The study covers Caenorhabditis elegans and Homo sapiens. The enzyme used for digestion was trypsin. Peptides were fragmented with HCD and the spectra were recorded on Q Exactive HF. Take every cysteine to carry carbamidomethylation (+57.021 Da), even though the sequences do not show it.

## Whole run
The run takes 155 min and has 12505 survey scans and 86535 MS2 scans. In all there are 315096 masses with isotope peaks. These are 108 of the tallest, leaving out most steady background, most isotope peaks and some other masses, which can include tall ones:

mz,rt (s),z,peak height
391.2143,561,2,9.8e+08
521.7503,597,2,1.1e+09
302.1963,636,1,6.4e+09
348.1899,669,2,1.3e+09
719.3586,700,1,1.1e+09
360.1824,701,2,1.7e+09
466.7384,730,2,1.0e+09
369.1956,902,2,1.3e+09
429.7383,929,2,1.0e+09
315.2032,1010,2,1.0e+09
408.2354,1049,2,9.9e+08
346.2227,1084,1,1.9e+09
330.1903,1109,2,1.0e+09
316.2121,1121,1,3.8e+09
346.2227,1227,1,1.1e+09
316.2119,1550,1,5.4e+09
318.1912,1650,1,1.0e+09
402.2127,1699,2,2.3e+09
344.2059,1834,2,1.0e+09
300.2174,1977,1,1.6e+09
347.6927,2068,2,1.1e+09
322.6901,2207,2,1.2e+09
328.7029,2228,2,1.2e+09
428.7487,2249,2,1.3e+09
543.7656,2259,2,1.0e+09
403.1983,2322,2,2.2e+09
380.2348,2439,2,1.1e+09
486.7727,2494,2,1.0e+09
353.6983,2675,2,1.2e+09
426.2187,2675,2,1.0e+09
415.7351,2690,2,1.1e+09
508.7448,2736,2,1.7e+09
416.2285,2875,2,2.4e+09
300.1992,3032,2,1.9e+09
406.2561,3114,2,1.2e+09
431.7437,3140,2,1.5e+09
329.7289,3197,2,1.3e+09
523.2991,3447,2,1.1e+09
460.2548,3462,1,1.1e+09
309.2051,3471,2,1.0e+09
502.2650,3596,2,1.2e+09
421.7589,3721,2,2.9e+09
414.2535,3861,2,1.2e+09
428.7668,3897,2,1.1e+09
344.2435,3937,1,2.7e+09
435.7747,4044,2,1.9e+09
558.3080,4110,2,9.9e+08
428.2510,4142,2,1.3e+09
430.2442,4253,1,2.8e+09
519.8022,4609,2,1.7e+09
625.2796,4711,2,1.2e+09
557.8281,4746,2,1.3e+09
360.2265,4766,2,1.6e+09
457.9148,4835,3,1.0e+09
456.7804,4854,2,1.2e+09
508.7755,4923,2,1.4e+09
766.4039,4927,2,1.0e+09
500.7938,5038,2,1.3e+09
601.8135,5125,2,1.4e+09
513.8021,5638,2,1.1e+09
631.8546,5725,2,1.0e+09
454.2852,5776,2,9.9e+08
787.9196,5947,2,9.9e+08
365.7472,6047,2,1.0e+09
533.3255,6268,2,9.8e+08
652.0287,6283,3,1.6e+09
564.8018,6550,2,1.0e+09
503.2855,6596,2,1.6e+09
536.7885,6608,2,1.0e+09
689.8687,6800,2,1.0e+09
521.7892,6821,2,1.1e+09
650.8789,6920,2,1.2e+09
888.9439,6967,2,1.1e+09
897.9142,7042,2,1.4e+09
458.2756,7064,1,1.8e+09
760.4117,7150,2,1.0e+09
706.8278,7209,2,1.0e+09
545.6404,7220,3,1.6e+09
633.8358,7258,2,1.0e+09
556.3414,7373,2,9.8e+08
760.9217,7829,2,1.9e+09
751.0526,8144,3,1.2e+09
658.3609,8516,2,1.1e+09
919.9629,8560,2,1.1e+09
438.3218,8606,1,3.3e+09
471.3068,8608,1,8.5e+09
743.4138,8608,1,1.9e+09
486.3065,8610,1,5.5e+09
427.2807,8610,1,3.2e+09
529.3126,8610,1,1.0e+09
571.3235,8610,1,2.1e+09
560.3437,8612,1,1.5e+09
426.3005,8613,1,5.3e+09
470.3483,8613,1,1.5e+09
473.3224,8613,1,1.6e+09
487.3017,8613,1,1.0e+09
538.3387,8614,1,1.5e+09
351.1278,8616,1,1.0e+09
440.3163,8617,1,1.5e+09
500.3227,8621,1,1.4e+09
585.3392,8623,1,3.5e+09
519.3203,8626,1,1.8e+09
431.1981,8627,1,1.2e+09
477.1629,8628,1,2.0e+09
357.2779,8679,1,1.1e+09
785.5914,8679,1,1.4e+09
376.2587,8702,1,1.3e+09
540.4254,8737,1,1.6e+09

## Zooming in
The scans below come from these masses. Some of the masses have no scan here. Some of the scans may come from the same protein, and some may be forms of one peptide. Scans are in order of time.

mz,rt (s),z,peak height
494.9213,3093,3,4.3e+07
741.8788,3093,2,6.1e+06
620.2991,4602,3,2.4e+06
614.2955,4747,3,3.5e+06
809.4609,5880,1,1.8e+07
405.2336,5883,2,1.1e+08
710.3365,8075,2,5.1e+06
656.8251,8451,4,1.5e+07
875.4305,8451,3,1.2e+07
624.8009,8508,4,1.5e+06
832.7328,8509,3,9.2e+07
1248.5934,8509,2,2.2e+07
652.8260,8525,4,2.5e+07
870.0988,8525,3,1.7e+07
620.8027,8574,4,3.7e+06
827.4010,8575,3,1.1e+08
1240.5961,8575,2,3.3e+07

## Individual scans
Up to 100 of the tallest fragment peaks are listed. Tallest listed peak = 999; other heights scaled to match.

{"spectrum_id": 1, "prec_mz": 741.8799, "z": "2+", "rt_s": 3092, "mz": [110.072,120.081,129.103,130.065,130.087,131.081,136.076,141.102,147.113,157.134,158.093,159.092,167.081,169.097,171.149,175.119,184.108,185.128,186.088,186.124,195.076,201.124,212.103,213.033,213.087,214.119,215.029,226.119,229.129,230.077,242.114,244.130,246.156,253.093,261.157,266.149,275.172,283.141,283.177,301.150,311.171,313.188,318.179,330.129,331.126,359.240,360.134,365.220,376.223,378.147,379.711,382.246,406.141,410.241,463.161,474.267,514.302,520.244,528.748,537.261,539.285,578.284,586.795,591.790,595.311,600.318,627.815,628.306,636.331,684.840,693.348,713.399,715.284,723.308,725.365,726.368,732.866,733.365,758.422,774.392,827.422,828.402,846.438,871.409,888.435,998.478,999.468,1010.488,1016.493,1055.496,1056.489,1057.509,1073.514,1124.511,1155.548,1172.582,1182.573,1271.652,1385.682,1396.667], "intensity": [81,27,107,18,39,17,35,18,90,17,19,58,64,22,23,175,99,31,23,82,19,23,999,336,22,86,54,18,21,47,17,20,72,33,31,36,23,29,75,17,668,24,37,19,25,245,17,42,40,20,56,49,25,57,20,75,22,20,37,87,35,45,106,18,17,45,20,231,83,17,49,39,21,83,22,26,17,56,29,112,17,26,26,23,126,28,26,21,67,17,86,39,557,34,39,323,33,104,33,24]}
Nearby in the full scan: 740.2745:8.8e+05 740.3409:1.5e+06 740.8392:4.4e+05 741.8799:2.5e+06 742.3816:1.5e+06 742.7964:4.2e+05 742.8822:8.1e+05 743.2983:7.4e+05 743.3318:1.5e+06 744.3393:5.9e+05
Assignments: [(175.119, "y1 +R"), (246.156, "y2 +A"), (359.240, "y3 +I"), (474.267, "y4 +D"), (774.392, "y6 +HY"), (888.435, "y7 +N"), (1016.493, "y8 +Q"), (1073.514, "y9 +G"), (537.261, "y9++"), (1172.582, "y10 +V"), (586.795, "y10++"), (1271.652, "y11 +V"), (636.331, "y11++"), (1385.682, "y12 +N"), (693.348, "y12++"), (212.103, "b2 +PN"), (311.171, "b3 +V"), (410.241, "b4 +V"), (1124.511, "b10"), (158.093, "y1-NH3"), (229.129, "y2-NH3"), (871.409, "y7-NH3"), (998.478, "y8-H2O"), (999.468, "y8-NH3"), (1055.496, "y9-H2O"), (1056.489, "y9-NH3"), (528.748, "y9-NH3++"), (1155.548, "y10-NH3"), (627.815, "y11-NH3++"), (684.840, "y12-NH3++"), (195.076, "b2-NH3"), (184.108, "a2"), (283.177, "a3"), (382.246, "a4"), (732.866, "prec-H2O++"), (733.365, "prec-NH3++"), (157.134, "internal-IA-CO"), (185.128, "internal-IA"), (186.088, "internal-GQ"), (186.124, "internal-NV-CO"), (214.119, "internal-NV"), (313.188, "internal-NVV"), (110.072, "Imm-H"), (136.076, "Imm-Y")]
Putative peptide: PNVVGQNHYDIAR [0.99]

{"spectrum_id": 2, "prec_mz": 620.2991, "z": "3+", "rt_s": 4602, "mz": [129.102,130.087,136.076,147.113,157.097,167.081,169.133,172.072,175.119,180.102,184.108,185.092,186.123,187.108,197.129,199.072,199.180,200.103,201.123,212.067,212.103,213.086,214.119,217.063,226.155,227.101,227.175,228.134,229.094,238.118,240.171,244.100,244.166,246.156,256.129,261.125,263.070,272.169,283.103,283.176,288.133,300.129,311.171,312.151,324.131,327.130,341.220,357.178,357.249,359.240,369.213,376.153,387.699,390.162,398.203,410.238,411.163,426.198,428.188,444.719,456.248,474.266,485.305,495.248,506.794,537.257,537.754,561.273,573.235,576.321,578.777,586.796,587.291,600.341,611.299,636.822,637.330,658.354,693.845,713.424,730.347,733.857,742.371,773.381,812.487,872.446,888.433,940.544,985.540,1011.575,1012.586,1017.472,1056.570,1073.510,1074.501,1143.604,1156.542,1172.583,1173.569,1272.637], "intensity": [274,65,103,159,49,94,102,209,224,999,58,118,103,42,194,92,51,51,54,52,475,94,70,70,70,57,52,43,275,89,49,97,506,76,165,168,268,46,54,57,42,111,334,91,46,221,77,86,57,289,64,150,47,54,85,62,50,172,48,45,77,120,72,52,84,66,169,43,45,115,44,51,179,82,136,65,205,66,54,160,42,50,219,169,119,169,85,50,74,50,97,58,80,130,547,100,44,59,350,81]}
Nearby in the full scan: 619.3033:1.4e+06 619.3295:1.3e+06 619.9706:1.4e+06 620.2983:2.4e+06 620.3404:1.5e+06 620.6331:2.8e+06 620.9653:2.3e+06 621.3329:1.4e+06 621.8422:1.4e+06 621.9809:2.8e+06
Against scan 1, this peptide measures about 376.13 Da heavier. Recurring here: scan 1's y1, y2, y3, y4 and y7.
Assignments: [(175.119, "y1 +R"), (246.156, "y2 +A"), (359.240, "y3 +I"), (474.266, "y4 +D"), (637.330, "y5 +Y"), (387.699, "y6++ +H"), (888.433, "y7 +N"), (444.719, "y7++"), (1017.472, "y8 +Q[+0.9840]"), (1074.501, "y9 +G"), (537.754, "y9++"), (1173.569, "y10 +V"), (587.291, "y10++"), (1272.637, "y11 +V"), (636.822, "y11++"), (693.845, "y12++ +N"), (742.371, "y13++ +P"), (495.248, "y13+++"), (261.125, "b2 +IM[+15.9949]"), (376.153, "b3 +D"), (1156.542, "y10-NH3"), (578.777, "y10-NH3++"), (733.857, "y13-NH3++"), (197.129, "b2-CH4SO"), (311.171, "internal-PNV"), (327.130, "internal-DPN"), (410.238, "internal-PNVV"), (426.198, "internal-DPNV"), (136.076, "Imm-Y")]
Putative peptide: IM[+15.9949]DPNVVGQ[+0.9840]NHYDIAR [0.95]

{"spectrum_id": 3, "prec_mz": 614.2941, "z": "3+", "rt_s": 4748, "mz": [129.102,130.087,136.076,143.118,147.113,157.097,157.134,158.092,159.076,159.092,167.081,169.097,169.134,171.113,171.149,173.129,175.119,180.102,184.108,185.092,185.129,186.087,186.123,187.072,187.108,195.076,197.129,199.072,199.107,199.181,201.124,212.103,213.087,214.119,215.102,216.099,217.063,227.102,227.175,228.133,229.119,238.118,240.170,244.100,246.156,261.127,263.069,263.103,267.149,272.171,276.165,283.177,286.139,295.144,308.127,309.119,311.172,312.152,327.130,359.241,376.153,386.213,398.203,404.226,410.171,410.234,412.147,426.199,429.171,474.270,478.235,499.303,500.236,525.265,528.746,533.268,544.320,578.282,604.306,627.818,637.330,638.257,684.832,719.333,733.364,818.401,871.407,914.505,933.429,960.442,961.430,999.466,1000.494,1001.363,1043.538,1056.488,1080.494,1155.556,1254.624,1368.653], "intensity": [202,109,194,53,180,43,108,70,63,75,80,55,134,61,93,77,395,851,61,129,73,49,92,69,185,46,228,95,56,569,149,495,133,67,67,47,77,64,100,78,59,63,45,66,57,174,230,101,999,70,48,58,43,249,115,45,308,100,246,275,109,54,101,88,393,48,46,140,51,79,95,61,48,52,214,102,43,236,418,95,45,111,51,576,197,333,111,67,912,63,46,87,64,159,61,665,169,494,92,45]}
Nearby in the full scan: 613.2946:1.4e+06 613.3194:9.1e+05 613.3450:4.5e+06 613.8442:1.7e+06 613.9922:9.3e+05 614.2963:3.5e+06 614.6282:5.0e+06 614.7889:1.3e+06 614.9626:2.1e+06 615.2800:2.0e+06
Compared with scan 2, this peptide measures about 18.02 Da lighter. The peaks in common include scan 2's b2, b3, y1, y2, y3, y4 and y5. Shifted by that mass, divided by the ion's charge: that scan's y8 to 999.466, y9 to 1056.488, y9++ to 528.746, y10 to 1155.556, y10++ to 578.282.
Assignments: [(175.119, "y1 +R"), (246.156, "y2 +A"), (359.241, "y3 +I"), (474.270, "y4 +D"), (637.330, "y5 +Y"), (871.407, "y7 +N[-17.0265]H"), (999.466, "y8 +Q"), (500.236, "y8++"), (1056.488, "y9 +G"), (528.746, "y9++"), (1155.556, "y10 +V"), (578.282, "y10++"), (1254.624, "y11 +V"), (627.818, "y11++"), (684.832, "y12++ +N"), (733.364, "y13++ +P"), (261.127, "b2 +IM[+15.9949]"), (376.153, "b3 +D"), (158.092, "y1-NH3"), (197.129, "b2-CH4SO"), (311.172, "internal-PNV"), (327.130, "internal-DPN"), (426.199, "internal-DPNV"), (136.076, "Imm-Y")]
Putative peptide: IM[+15.9949]DPNVVGQN[-17.0265]HYDIAR [0.65] / IM[+15.9949]DPNVVGQ[-17.0265]NHYDIAR [0.10]
The fragments leave the site open.

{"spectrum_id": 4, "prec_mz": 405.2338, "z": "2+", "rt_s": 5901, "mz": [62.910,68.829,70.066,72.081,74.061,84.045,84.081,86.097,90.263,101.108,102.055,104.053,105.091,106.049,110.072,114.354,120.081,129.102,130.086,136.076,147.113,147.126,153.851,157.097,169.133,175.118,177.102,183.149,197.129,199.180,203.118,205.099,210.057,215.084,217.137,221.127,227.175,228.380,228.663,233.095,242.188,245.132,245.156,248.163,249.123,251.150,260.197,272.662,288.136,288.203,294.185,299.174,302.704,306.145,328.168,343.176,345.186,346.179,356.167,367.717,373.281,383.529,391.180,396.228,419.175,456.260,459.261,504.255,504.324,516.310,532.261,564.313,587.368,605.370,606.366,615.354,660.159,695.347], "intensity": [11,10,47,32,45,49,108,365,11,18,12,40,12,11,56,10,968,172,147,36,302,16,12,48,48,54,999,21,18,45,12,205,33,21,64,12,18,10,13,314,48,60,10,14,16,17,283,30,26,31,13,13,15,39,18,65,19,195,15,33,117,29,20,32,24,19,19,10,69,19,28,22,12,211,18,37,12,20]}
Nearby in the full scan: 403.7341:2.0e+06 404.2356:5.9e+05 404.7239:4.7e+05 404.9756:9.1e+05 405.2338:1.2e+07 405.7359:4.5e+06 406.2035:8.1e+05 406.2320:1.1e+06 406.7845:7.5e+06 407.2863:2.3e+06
Assignments: [(147.113, "y1 +K"), (260.197, "y2 +L"), (373.281, "y3 +I"), (504.324, "y4 +M"), (605.370, "y5 +T"), (205.099, "b2 +GF"), (306.145, "b3 +T"), (129.102, "y1-H2O"), (130.086, "y1-NH3"), (242.188, "y2-H2O"), (294.185, "y5-H2O++"), (367.717, "y6-H2O++"), (288.136, "b3-H2O"), (419.175, "b4-H2O"), (532.261, "b5-H2O"), (177.102, "a2"), (396.228, "prec-H2O++"), (199.180, "internal-IL-CO"), (215.084, "internal-TM-H2O"), (217.137, "internal-MI-CO"), (221.127, "internal-FT-CO"), (227.175, "internal-IL"), (233.095, "internal-TM"), (245.132, "internal-MI"), (249.123, "internal-FT"), (328.168, "internal-TMI-H2O"), (346.179, "internal-TMI"), (459.261, "internal-TMIL"), (74.061, "Imm-T"), (84.081, "Imm-K-NH3"), (86.097, "Imm-L/I"), (101.108, "Imm-K"), (104.053, "Imm-M"), (120.081, "Imm-F")]
Putative peptide: GFTMILK [0.98]

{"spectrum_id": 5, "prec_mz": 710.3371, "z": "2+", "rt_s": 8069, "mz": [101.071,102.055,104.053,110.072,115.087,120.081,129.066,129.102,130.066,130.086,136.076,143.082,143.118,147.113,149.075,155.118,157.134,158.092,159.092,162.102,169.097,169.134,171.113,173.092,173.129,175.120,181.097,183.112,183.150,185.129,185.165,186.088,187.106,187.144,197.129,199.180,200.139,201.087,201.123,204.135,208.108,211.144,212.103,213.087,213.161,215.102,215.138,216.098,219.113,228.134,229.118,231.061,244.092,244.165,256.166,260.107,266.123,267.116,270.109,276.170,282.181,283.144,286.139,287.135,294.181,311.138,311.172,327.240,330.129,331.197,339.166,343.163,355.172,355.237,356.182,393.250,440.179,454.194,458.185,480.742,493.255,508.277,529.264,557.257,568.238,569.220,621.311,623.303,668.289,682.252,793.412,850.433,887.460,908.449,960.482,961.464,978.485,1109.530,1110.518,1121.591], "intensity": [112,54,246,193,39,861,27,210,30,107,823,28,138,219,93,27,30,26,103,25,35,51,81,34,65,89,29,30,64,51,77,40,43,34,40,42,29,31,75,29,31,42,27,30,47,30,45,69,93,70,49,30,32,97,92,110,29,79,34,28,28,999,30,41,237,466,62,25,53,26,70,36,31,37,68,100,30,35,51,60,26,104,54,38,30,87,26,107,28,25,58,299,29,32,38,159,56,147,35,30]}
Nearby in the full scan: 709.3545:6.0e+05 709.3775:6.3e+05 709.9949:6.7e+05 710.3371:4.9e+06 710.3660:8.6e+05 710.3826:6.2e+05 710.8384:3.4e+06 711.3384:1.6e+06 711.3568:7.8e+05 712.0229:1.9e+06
Assignments: [(147.113, "y1 +K"), (294.181, "y2 +F"), (393.250, "y3 +V"), (508.277, "y4 +D"), (623.303, "y5 +D"), (793.412, "y7 +GI"), (850.433, "y8 +G"), (978.485, "y9 +Q"), (1109.530, "y10 +M"), (311.138, "b2 +FY"), (129.102, "y1-H2O"), (130.086, "y1-NH3"), (276.170, "y2-H2O"), (960.482, "y9-H2O"), (961.464, "y9-NH3"), (480.742, "y9-H2O++"), (283.144, "a2"), (143.118, "internal-GI-CO"), (158.092, "internal-QG-CO"), (171.113, "internal-GI"), (186.088, "internal-QG"), (187.106, "internal-DV-CO"), (201.123, "internal-ID-CO"), (215.102, "internal-DV"), (228.134, "internal-GGI"), (229.118, "internal-ID"), (231.061, "internal-DD"), (260.107, "internal-MQ"), (286.139, "internal-GID"), (330.129, "internal-DDV"), (343.163, "internal-GGID"), (101.071, "Imm-Q"), (104.053, "Imm-M"), (120.081, "Imm-F"), (136.076, "Imm-Y")]
Putative peptide: FYMQGGIDDVFK [0.99]

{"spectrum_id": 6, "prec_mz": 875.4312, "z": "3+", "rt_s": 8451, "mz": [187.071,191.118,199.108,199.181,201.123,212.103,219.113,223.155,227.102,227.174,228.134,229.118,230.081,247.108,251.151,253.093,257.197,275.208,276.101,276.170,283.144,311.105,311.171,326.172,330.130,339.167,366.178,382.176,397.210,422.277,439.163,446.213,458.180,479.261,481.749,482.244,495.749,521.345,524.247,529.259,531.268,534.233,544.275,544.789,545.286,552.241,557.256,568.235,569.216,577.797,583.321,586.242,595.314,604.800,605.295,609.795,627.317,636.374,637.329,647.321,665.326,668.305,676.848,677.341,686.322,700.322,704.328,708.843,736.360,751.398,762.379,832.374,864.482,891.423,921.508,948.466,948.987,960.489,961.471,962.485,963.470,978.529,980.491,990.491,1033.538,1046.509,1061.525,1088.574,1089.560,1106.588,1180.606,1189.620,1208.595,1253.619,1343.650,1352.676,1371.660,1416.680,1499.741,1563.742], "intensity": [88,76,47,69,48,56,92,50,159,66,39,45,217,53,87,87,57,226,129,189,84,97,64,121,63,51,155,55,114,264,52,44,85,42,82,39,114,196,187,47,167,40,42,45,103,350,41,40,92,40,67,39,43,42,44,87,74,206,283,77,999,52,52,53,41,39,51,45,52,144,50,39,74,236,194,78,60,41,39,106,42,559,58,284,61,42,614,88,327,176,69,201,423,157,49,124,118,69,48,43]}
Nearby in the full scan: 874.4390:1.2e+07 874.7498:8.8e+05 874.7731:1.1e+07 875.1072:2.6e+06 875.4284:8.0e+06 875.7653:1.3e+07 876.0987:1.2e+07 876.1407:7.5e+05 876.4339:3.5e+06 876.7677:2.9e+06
Assignments: [(275.208, "y2 +KK"), (422.277, "y3 +F"), (521.345, "y4 +V"), (636.374, "y5 +D"), (751.398, "y6 +D"), (864.482, "y7 +I"), (921.508, "y8 +G"), (978.529, "y9 +G"), (1106.588, "y10 +Q"), (1253.619, "y11 +M[+15.9949]"), (627.317, "y11++"), (1416.680, "y12 +Y"), (708.843, "y12++"), (1563.742, "y13 +F"), (980.491, "y17++"), (187.071, "b2 +GE"), (552.241, "b5 +LDH"), (665.326, "b6 +L"), (762.379, "b7 +P"), (891.423, "b8 +E"), (446.213, "b8++"), (990.491, "b9 +V"), (495.749, "b9++"), (1061.525, "b10 +A"), (531.268, "b10++"), (1208.595, "b11 +F"), (604.800, "b11++"), (1371.660, "b12 +Y"), (257.197, "y2-H2O"), (1088.574, "y10-H2O"), (1089.560, "y10-NH3"), (544.789, "y10-H2O++"), (545.286, "y10-NH3++"), (1189.620, "y11-CH4SO"), (595.314, "y11-CH4SO++"), (676.848, "y12-CH4SO++"), (534.233, "b5-H2O"), (647.321, "b6-H2O"), (524.247, "a5"), (637.329, "a6"), (1033.538, "a10"), (1180.606, "a11"), (191.118, "internal-AF-CO"), (199.108, "internal-PE-CO"), (201.123, "internal-LD-CO"), (219.113, "internal-AF"), (223.155, "internal-HL-CO"), (227.102, "internal-PE"), (228.134, "internal-GGI"), (229.118, "internal-LD"), (251.151, "internal-HL"), (253.093, "internal-DH"), (276.101, "internal-M[+15.9949]Q"), (276.170, "internal-FK"), (311.105, "internal-YM[+15.9949]"), (326.172, "internal-PEV"), (330.130, "internal-DDV"), (366.178, "internal-LDH"), (382.176, "internal-AFY"), (397.210, "internal-PEVA"), (439.163, "internal-YM[+15.9949]Q"), (479.261, "internal-LDHL"), (544.275, "internal-PEVAF")]
Putative peptide: GELDHLPEVAFYM[+15.9949]QGGIDDVFKK [0.99]

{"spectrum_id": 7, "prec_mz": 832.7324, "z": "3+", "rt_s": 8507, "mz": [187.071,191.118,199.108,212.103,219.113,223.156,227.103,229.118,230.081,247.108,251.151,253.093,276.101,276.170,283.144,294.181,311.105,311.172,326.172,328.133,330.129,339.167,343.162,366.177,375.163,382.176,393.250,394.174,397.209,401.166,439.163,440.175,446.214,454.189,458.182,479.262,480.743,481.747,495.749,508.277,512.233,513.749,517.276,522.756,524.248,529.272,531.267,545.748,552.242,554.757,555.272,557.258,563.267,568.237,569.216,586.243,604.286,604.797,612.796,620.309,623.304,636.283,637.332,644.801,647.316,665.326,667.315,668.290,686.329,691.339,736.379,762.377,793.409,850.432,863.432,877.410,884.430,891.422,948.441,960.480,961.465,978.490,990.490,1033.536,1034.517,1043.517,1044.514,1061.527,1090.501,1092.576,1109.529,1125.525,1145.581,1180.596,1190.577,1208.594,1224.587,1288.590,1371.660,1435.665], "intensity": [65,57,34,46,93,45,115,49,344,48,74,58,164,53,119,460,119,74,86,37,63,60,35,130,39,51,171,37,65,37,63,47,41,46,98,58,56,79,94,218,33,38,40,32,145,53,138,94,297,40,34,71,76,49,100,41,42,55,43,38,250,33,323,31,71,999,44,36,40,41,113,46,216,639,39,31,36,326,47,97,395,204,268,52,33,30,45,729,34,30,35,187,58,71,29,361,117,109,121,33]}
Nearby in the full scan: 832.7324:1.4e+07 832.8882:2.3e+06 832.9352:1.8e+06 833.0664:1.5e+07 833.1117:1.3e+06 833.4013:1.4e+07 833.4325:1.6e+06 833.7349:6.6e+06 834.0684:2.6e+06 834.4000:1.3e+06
Compared with scan 6, the neutral mass is about 128.10 Da lighter. The peaks in common include that scan's b8++, b9, b9++, b10, b10++, b11, b11++ and b12. Shifted by that mass: that scan's y3 to 294.181 (y2 here), y4 to 393.250 (y3 here), y5 to 508.277 (y4 here), y6 to 623.304 (y5 here), y8 to 793.409 (y7 here).
Assignments: [(294.181, "y2 +FK"), (393.250, "y3 +V"), (508.277, "y4 +D"), (623.304, "y5 +D"), (793.409, "y7 +GI"), (397.209, "y7++"), (850.432, "y8 +G"), (978.490, "y9 +Q"), (1125.525, "y10 +M[+15.9949]"), (563.267, "y10++"), (1288.590, "y11 +Y"), (644.801, "y11++"), (1435.665, "y12 +F"), (187.071, "b2 +GE"), (552.242, "b5 +LDH"), (665.326, "b6 +L"), (762.377, "b7 +P"), (891.422, "b8 +E"), (446.214, "b8++"), (990.490, "b9 +V"), (495.749, "b9++"), (1061.527, "b10 +A"), (531.267, "b10++"), (1208.594, "b11 +F"), (604.797, "b11++"), (1371.660, "b12 +Y"), (686.329, "b12++"), (276.170, "y2-H2O"), (960.480, "y9-H2O"), (961.465, "y9-NH3"), (480.743, "y9-H2O++"), (554.757, "y10-NH3++"), (1224.587, "y11-CH4SO"), (612.796, "y11-CH4SO++"), (636.283, "y11-NH3++"), (1090.501, "y19-NH3++"), (647.316, "b6-H2O"), (1043.517, "b10-H2O"), (1190.577, "b11-H2O"), (524.248, "a5"), (637.332, "a6"), (863.432, "a8"), (1033.536, "a10"), (1180.596, "a11"), (191.118, "internal-AF-CO"), (199.108, "internal-PE-CO"), (219.113, "internal-AF"), (223.156, "internal-HL-CO"), (227.103, "internal-PE"), (229.118, "internal-LD"), (251.151, "internal-HL"), (253.093, "internal-DH"), (276.101, "internal-M[+15.9949]Q"), (311.105, "internal-YM[+15.9949]"), (326.172, "internal-PEV"), (330.129, "internal-DDV"), (343.162, "internal-GGID"), (366.177, "internal-LDH"), (382.176, "internal-AFY"), (401.166, "internal-GIDD"), (439.163, "internal-YM[+15.9949]Q"), (479.262, "internal-LDHL")]
Putative peptide: GELDHLPEVAFYM[+15.9949]QGGIDDVFK [0.99]

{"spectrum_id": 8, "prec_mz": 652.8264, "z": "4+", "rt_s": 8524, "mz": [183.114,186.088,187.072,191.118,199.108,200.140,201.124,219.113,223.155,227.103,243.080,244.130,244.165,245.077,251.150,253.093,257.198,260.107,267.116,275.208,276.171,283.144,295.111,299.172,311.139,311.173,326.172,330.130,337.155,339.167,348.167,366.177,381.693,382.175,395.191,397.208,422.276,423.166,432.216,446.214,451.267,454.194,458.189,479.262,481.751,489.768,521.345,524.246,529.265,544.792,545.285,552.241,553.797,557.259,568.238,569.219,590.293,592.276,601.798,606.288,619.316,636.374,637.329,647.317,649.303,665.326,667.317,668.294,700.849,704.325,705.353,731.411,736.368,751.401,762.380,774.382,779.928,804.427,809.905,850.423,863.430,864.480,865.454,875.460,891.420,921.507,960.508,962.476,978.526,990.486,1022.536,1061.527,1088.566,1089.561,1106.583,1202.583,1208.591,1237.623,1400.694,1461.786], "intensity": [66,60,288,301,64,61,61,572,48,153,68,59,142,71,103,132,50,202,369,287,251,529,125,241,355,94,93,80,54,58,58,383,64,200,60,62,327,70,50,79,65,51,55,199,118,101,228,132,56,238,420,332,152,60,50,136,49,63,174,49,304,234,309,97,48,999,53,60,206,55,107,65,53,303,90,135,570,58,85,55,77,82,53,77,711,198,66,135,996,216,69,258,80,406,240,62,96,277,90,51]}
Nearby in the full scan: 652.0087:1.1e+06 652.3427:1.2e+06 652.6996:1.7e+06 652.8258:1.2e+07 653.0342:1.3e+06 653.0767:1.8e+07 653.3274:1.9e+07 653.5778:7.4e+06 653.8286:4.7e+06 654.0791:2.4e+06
Relative to scan 6, this peptide measures about 16.00 Da lighter. Recurring here: that scan's y3, y4, y5, y6, y7, y8, y9 and y10. Moved by the same mass, divided by the ion's charge: that scan's y11 to 1237.623, y11++ to 619.316, y12 to 1400.694, y12++ to 700.849.
Assignments: [(275.208, "y2 +KK"), (422.276, "y3 +F"), (521.345, "y4 +V"), (636.374, "y5 +D"), (751.401, "y6 +D"), (864.480, "y7 +I"), (921.507, "y8 +G"), (978.526, "y9 +G"), (489.768, "y9++"), (1106.583, "y10 +Q"), (553.797, "y10++"), (1237.623, "y11 +M"), (619.316, "y11++"), (1400.694, "y12 +Y"), (700.849, "y12++"), (774.382, "y13++ +F"), (809.905, "y14++ +A"), (187.072, "b2 +GE"), (552.241, "b5 +LDH"), (665.326, "b6 +L"), (762.380, "b7 +P"), (381.693, "b7++"), (891.420, "b8 +E"), (446.214, "b8++"), (990.486, "b9 +V"), (1061.527, "b10 +A"), (1208.591, "b11 +F"), (257.198, "y2-H2O"), (960.508, "y9-H2O"), (1088.566, "y10-H2O"), (1089.561, "y10-NH3"), (544.792, "y10-H2O++"), (545.285, "y10-NH3++"), (850.423, "y15-H2O++"), (647.317, "b6-H2O"), (524.246, "a5"), (637.329, "a6"), (863.430, "a8"), (186.088, "internal-QG"), (191.118, "internal-AF-CO"), (199.108, "internal-PE-CO"), (219.113, "internal-AF"), (223.155, "internal-HL-CO"), (227.103, "internal-PE"), (251.150, "internal-HL"), (253.093, "internal-DH"), (260.107, "internal-MQ"), (267.116, "internal-YM-CO"), (276.171, "internal-FK"), (283.144, "internal-FY-CO"), (295.111, "internal-YM"), (311.139, "internal-FY"), (326.172, "internal-PEV"), (330.130, "internal-DDV"), (366.177, "internal-LDH"), (382.175, "internal-AFY"), (397.208, "internal-PEVA"), (479.262, "internal-LDHL")]
Putative peptide: GELDHLPEVAFYMQGGIDDVFKK [0.99]

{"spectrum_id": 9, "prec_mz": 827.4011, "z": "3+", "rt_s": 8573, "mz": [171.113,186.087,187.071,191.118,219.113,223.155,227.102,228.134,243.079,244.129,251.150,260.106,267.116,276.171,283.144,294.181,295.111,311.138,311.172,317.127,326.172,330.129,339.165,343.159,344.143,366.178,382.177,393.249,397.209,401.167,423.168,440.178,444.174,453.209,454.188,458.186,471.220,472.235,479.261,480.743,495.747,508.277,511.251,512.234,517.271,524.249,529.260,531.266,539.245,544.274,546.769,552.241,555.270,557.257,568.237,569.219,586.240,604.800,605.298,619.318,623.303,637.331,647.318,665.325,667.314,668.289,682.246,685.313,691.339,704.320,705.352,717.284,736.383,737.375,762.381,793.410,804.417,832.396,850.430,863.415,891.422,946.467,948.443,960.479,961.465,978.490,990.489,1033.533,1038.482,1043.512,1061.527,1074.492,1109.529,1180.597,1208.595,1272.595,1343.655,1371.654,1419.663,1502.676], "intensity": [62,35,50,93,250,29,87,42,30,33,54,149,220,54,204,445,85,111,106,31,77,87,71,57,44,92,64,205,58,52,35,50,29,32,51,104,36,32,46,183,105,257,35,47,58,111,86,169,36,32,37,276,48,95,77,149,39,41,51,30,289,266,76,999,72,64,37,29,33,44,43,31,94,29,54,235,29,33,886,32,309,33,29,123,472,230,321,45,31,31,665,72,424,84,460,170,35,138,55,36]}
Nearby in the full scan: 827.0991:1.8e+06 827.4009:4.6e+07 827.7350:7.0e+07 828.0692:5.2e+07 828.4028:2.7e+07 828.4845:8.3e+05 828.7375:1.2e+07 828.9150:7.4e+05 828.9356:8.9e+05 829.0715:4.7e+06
Compared with scan 7, the neutral mass is about 15.99 Da lighter. The peaks in common include scan 7's y2, y3, y4, y5, y7, y7++, y8 and y9. Moved by the same mass, divided by the ion's charge: that scan's y10 to 1109.529, y10++ to 555.270, y11 to 1272.595, y12 to 1419.663.
Assignments: [(294.181, "y2 +FK"), (393.249, "y3 +V"), (508.277, "y4 +D"), (623.303, "y5 +D"), (736.383, "y6 +I"), (793.410, "y7 +G"), (397.209, "y7++"), (850.430, "y8 +G"), (978.490, "y9 +Q"), (1109.529, "y10 +M"), (555.270, "y10++"), (1272.595, "y11 +Y"), (1419.663, "y12 +F"), (187.071, "b2 +GE"), (552.241, "b5 +LDH"), (665.325, "b6 +L"), (762.381, "b7 +P"), (891.422, "b8 +E"), (990.489, "b9 +V"), (495.747, "b9++"), (1061.527, "b10 +A"), (531.266, "b10++"), (1208.595, "b11 +F"), (604.800, "b11++"), (1371.654, "b12 +Y"), (276.171, "y2-H2O"), (605.298, "y5-H2O"), (960.479, "y9-H2O"), (961.465, "y9-NH3"), (480.743, "y9-H2O++"), (647.318, "b6-H2O"), (1043.512, "b10-H2O"), (524.249, "a5"), (637.331, "a6"), (1033.533, "a10"), (1180.597, "a11"), (1343.655, "a12"), (171.113, "internal-VA"), (186.087, "internal-QG"), (191.118, "internal-AF-CO"), (219.113, "internal-AF"), (223.155, "internal-HL-CO"), (227.102, "internal-PE"), (228.134, "internal-GGI"), (251.150, "internal-HL"), (260.106, "internal-MQ"), (267.116, "internal-YM-CO"), (283.144, "internal-FY-CO"), (295.111, "internal-YM"), (311.138, "internal-FY"), (317.127, "internal-MQG"), (326.172, "internal-PEV"), (330.129, "internal-DDV"), (343.159, "internal-GGID"), (344.143, "internal-IDD"), (366.178, "internal-LDH"), (382.177, "internal-AFY"), (401.167, "internal-GIDD"), (423.168, "internal-YMQ"), (479.261, "internal-LDHL"), (544.274, "internal-PEVAF")]
Putative peptide: GELDHLPEVAFYMQGGIDDVFK [0.99]

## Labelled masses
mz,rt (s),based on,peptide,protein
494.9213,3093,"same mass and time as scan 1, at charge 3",PNVVGQNHYDIAR,atp-2
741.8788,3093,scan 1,PNVVGQNHYDIAR,atp-2
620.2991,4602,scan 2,IM[+15.9949]DPNVVGQ[+0.9840]NHYDIAR,atp-2
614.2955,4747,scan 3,IM[+15.9949]DPNVVGQN[-17.0265]HYDIAR (uncertain),"atp-2, if the peptide is right"
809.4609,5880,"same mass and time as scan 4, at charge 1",GFTMILK,atp-2
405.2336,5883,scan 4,GFTMILK,atp-2
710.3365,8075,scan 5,FYMQGGIDDVFK,atp-2
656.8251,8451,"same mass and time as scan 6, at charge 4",GELDHLPEVAFYM[+15.9949]QGGIDDVFKK,atp-2
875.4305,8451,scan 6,GELDHLPEVAFYM[+15.9949]QGGIDDVFKK,atp-2
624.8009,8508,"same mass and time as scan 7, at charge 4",GELDHLPEVAFYM[+15.9949]QGGIDDVFK,atp-2
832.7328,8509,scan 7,GELDHLPEVAFYM[+15.9949]QGGIDDVFK,atp-2
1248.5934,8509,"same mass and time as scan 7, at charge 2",GELDHLPEVAFYM[+15.9949]QGGIDDVFK,atp-2
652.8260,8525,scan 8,GELDHLPEVAFYMQGGIDDVFKK,atp-2
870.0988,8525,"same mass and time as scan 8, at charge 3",GELDHLPEVAFYMQGGIDDVFKK,atp-2
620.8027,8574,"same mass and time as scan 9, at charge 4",GELDHLPEVAFYMQGGIDDVFK,atp-2
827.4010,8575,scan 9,GELDHLPEVAFYMQGGIDDVFK,atp-2
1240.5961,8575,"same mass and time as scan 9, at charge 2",GELDHLPEVAFYMQGGIDDVFK,atp-2

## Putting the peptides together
- Scans 1, 2, 4, 5, 6, 7, 8 and 9: 6 peptides of ATP synthase subunit beta, mitochondrial (atp-2, P46561). These scans cover residues 416-431 and 499-528 of its 538 residues. Scan 3 may belong here too.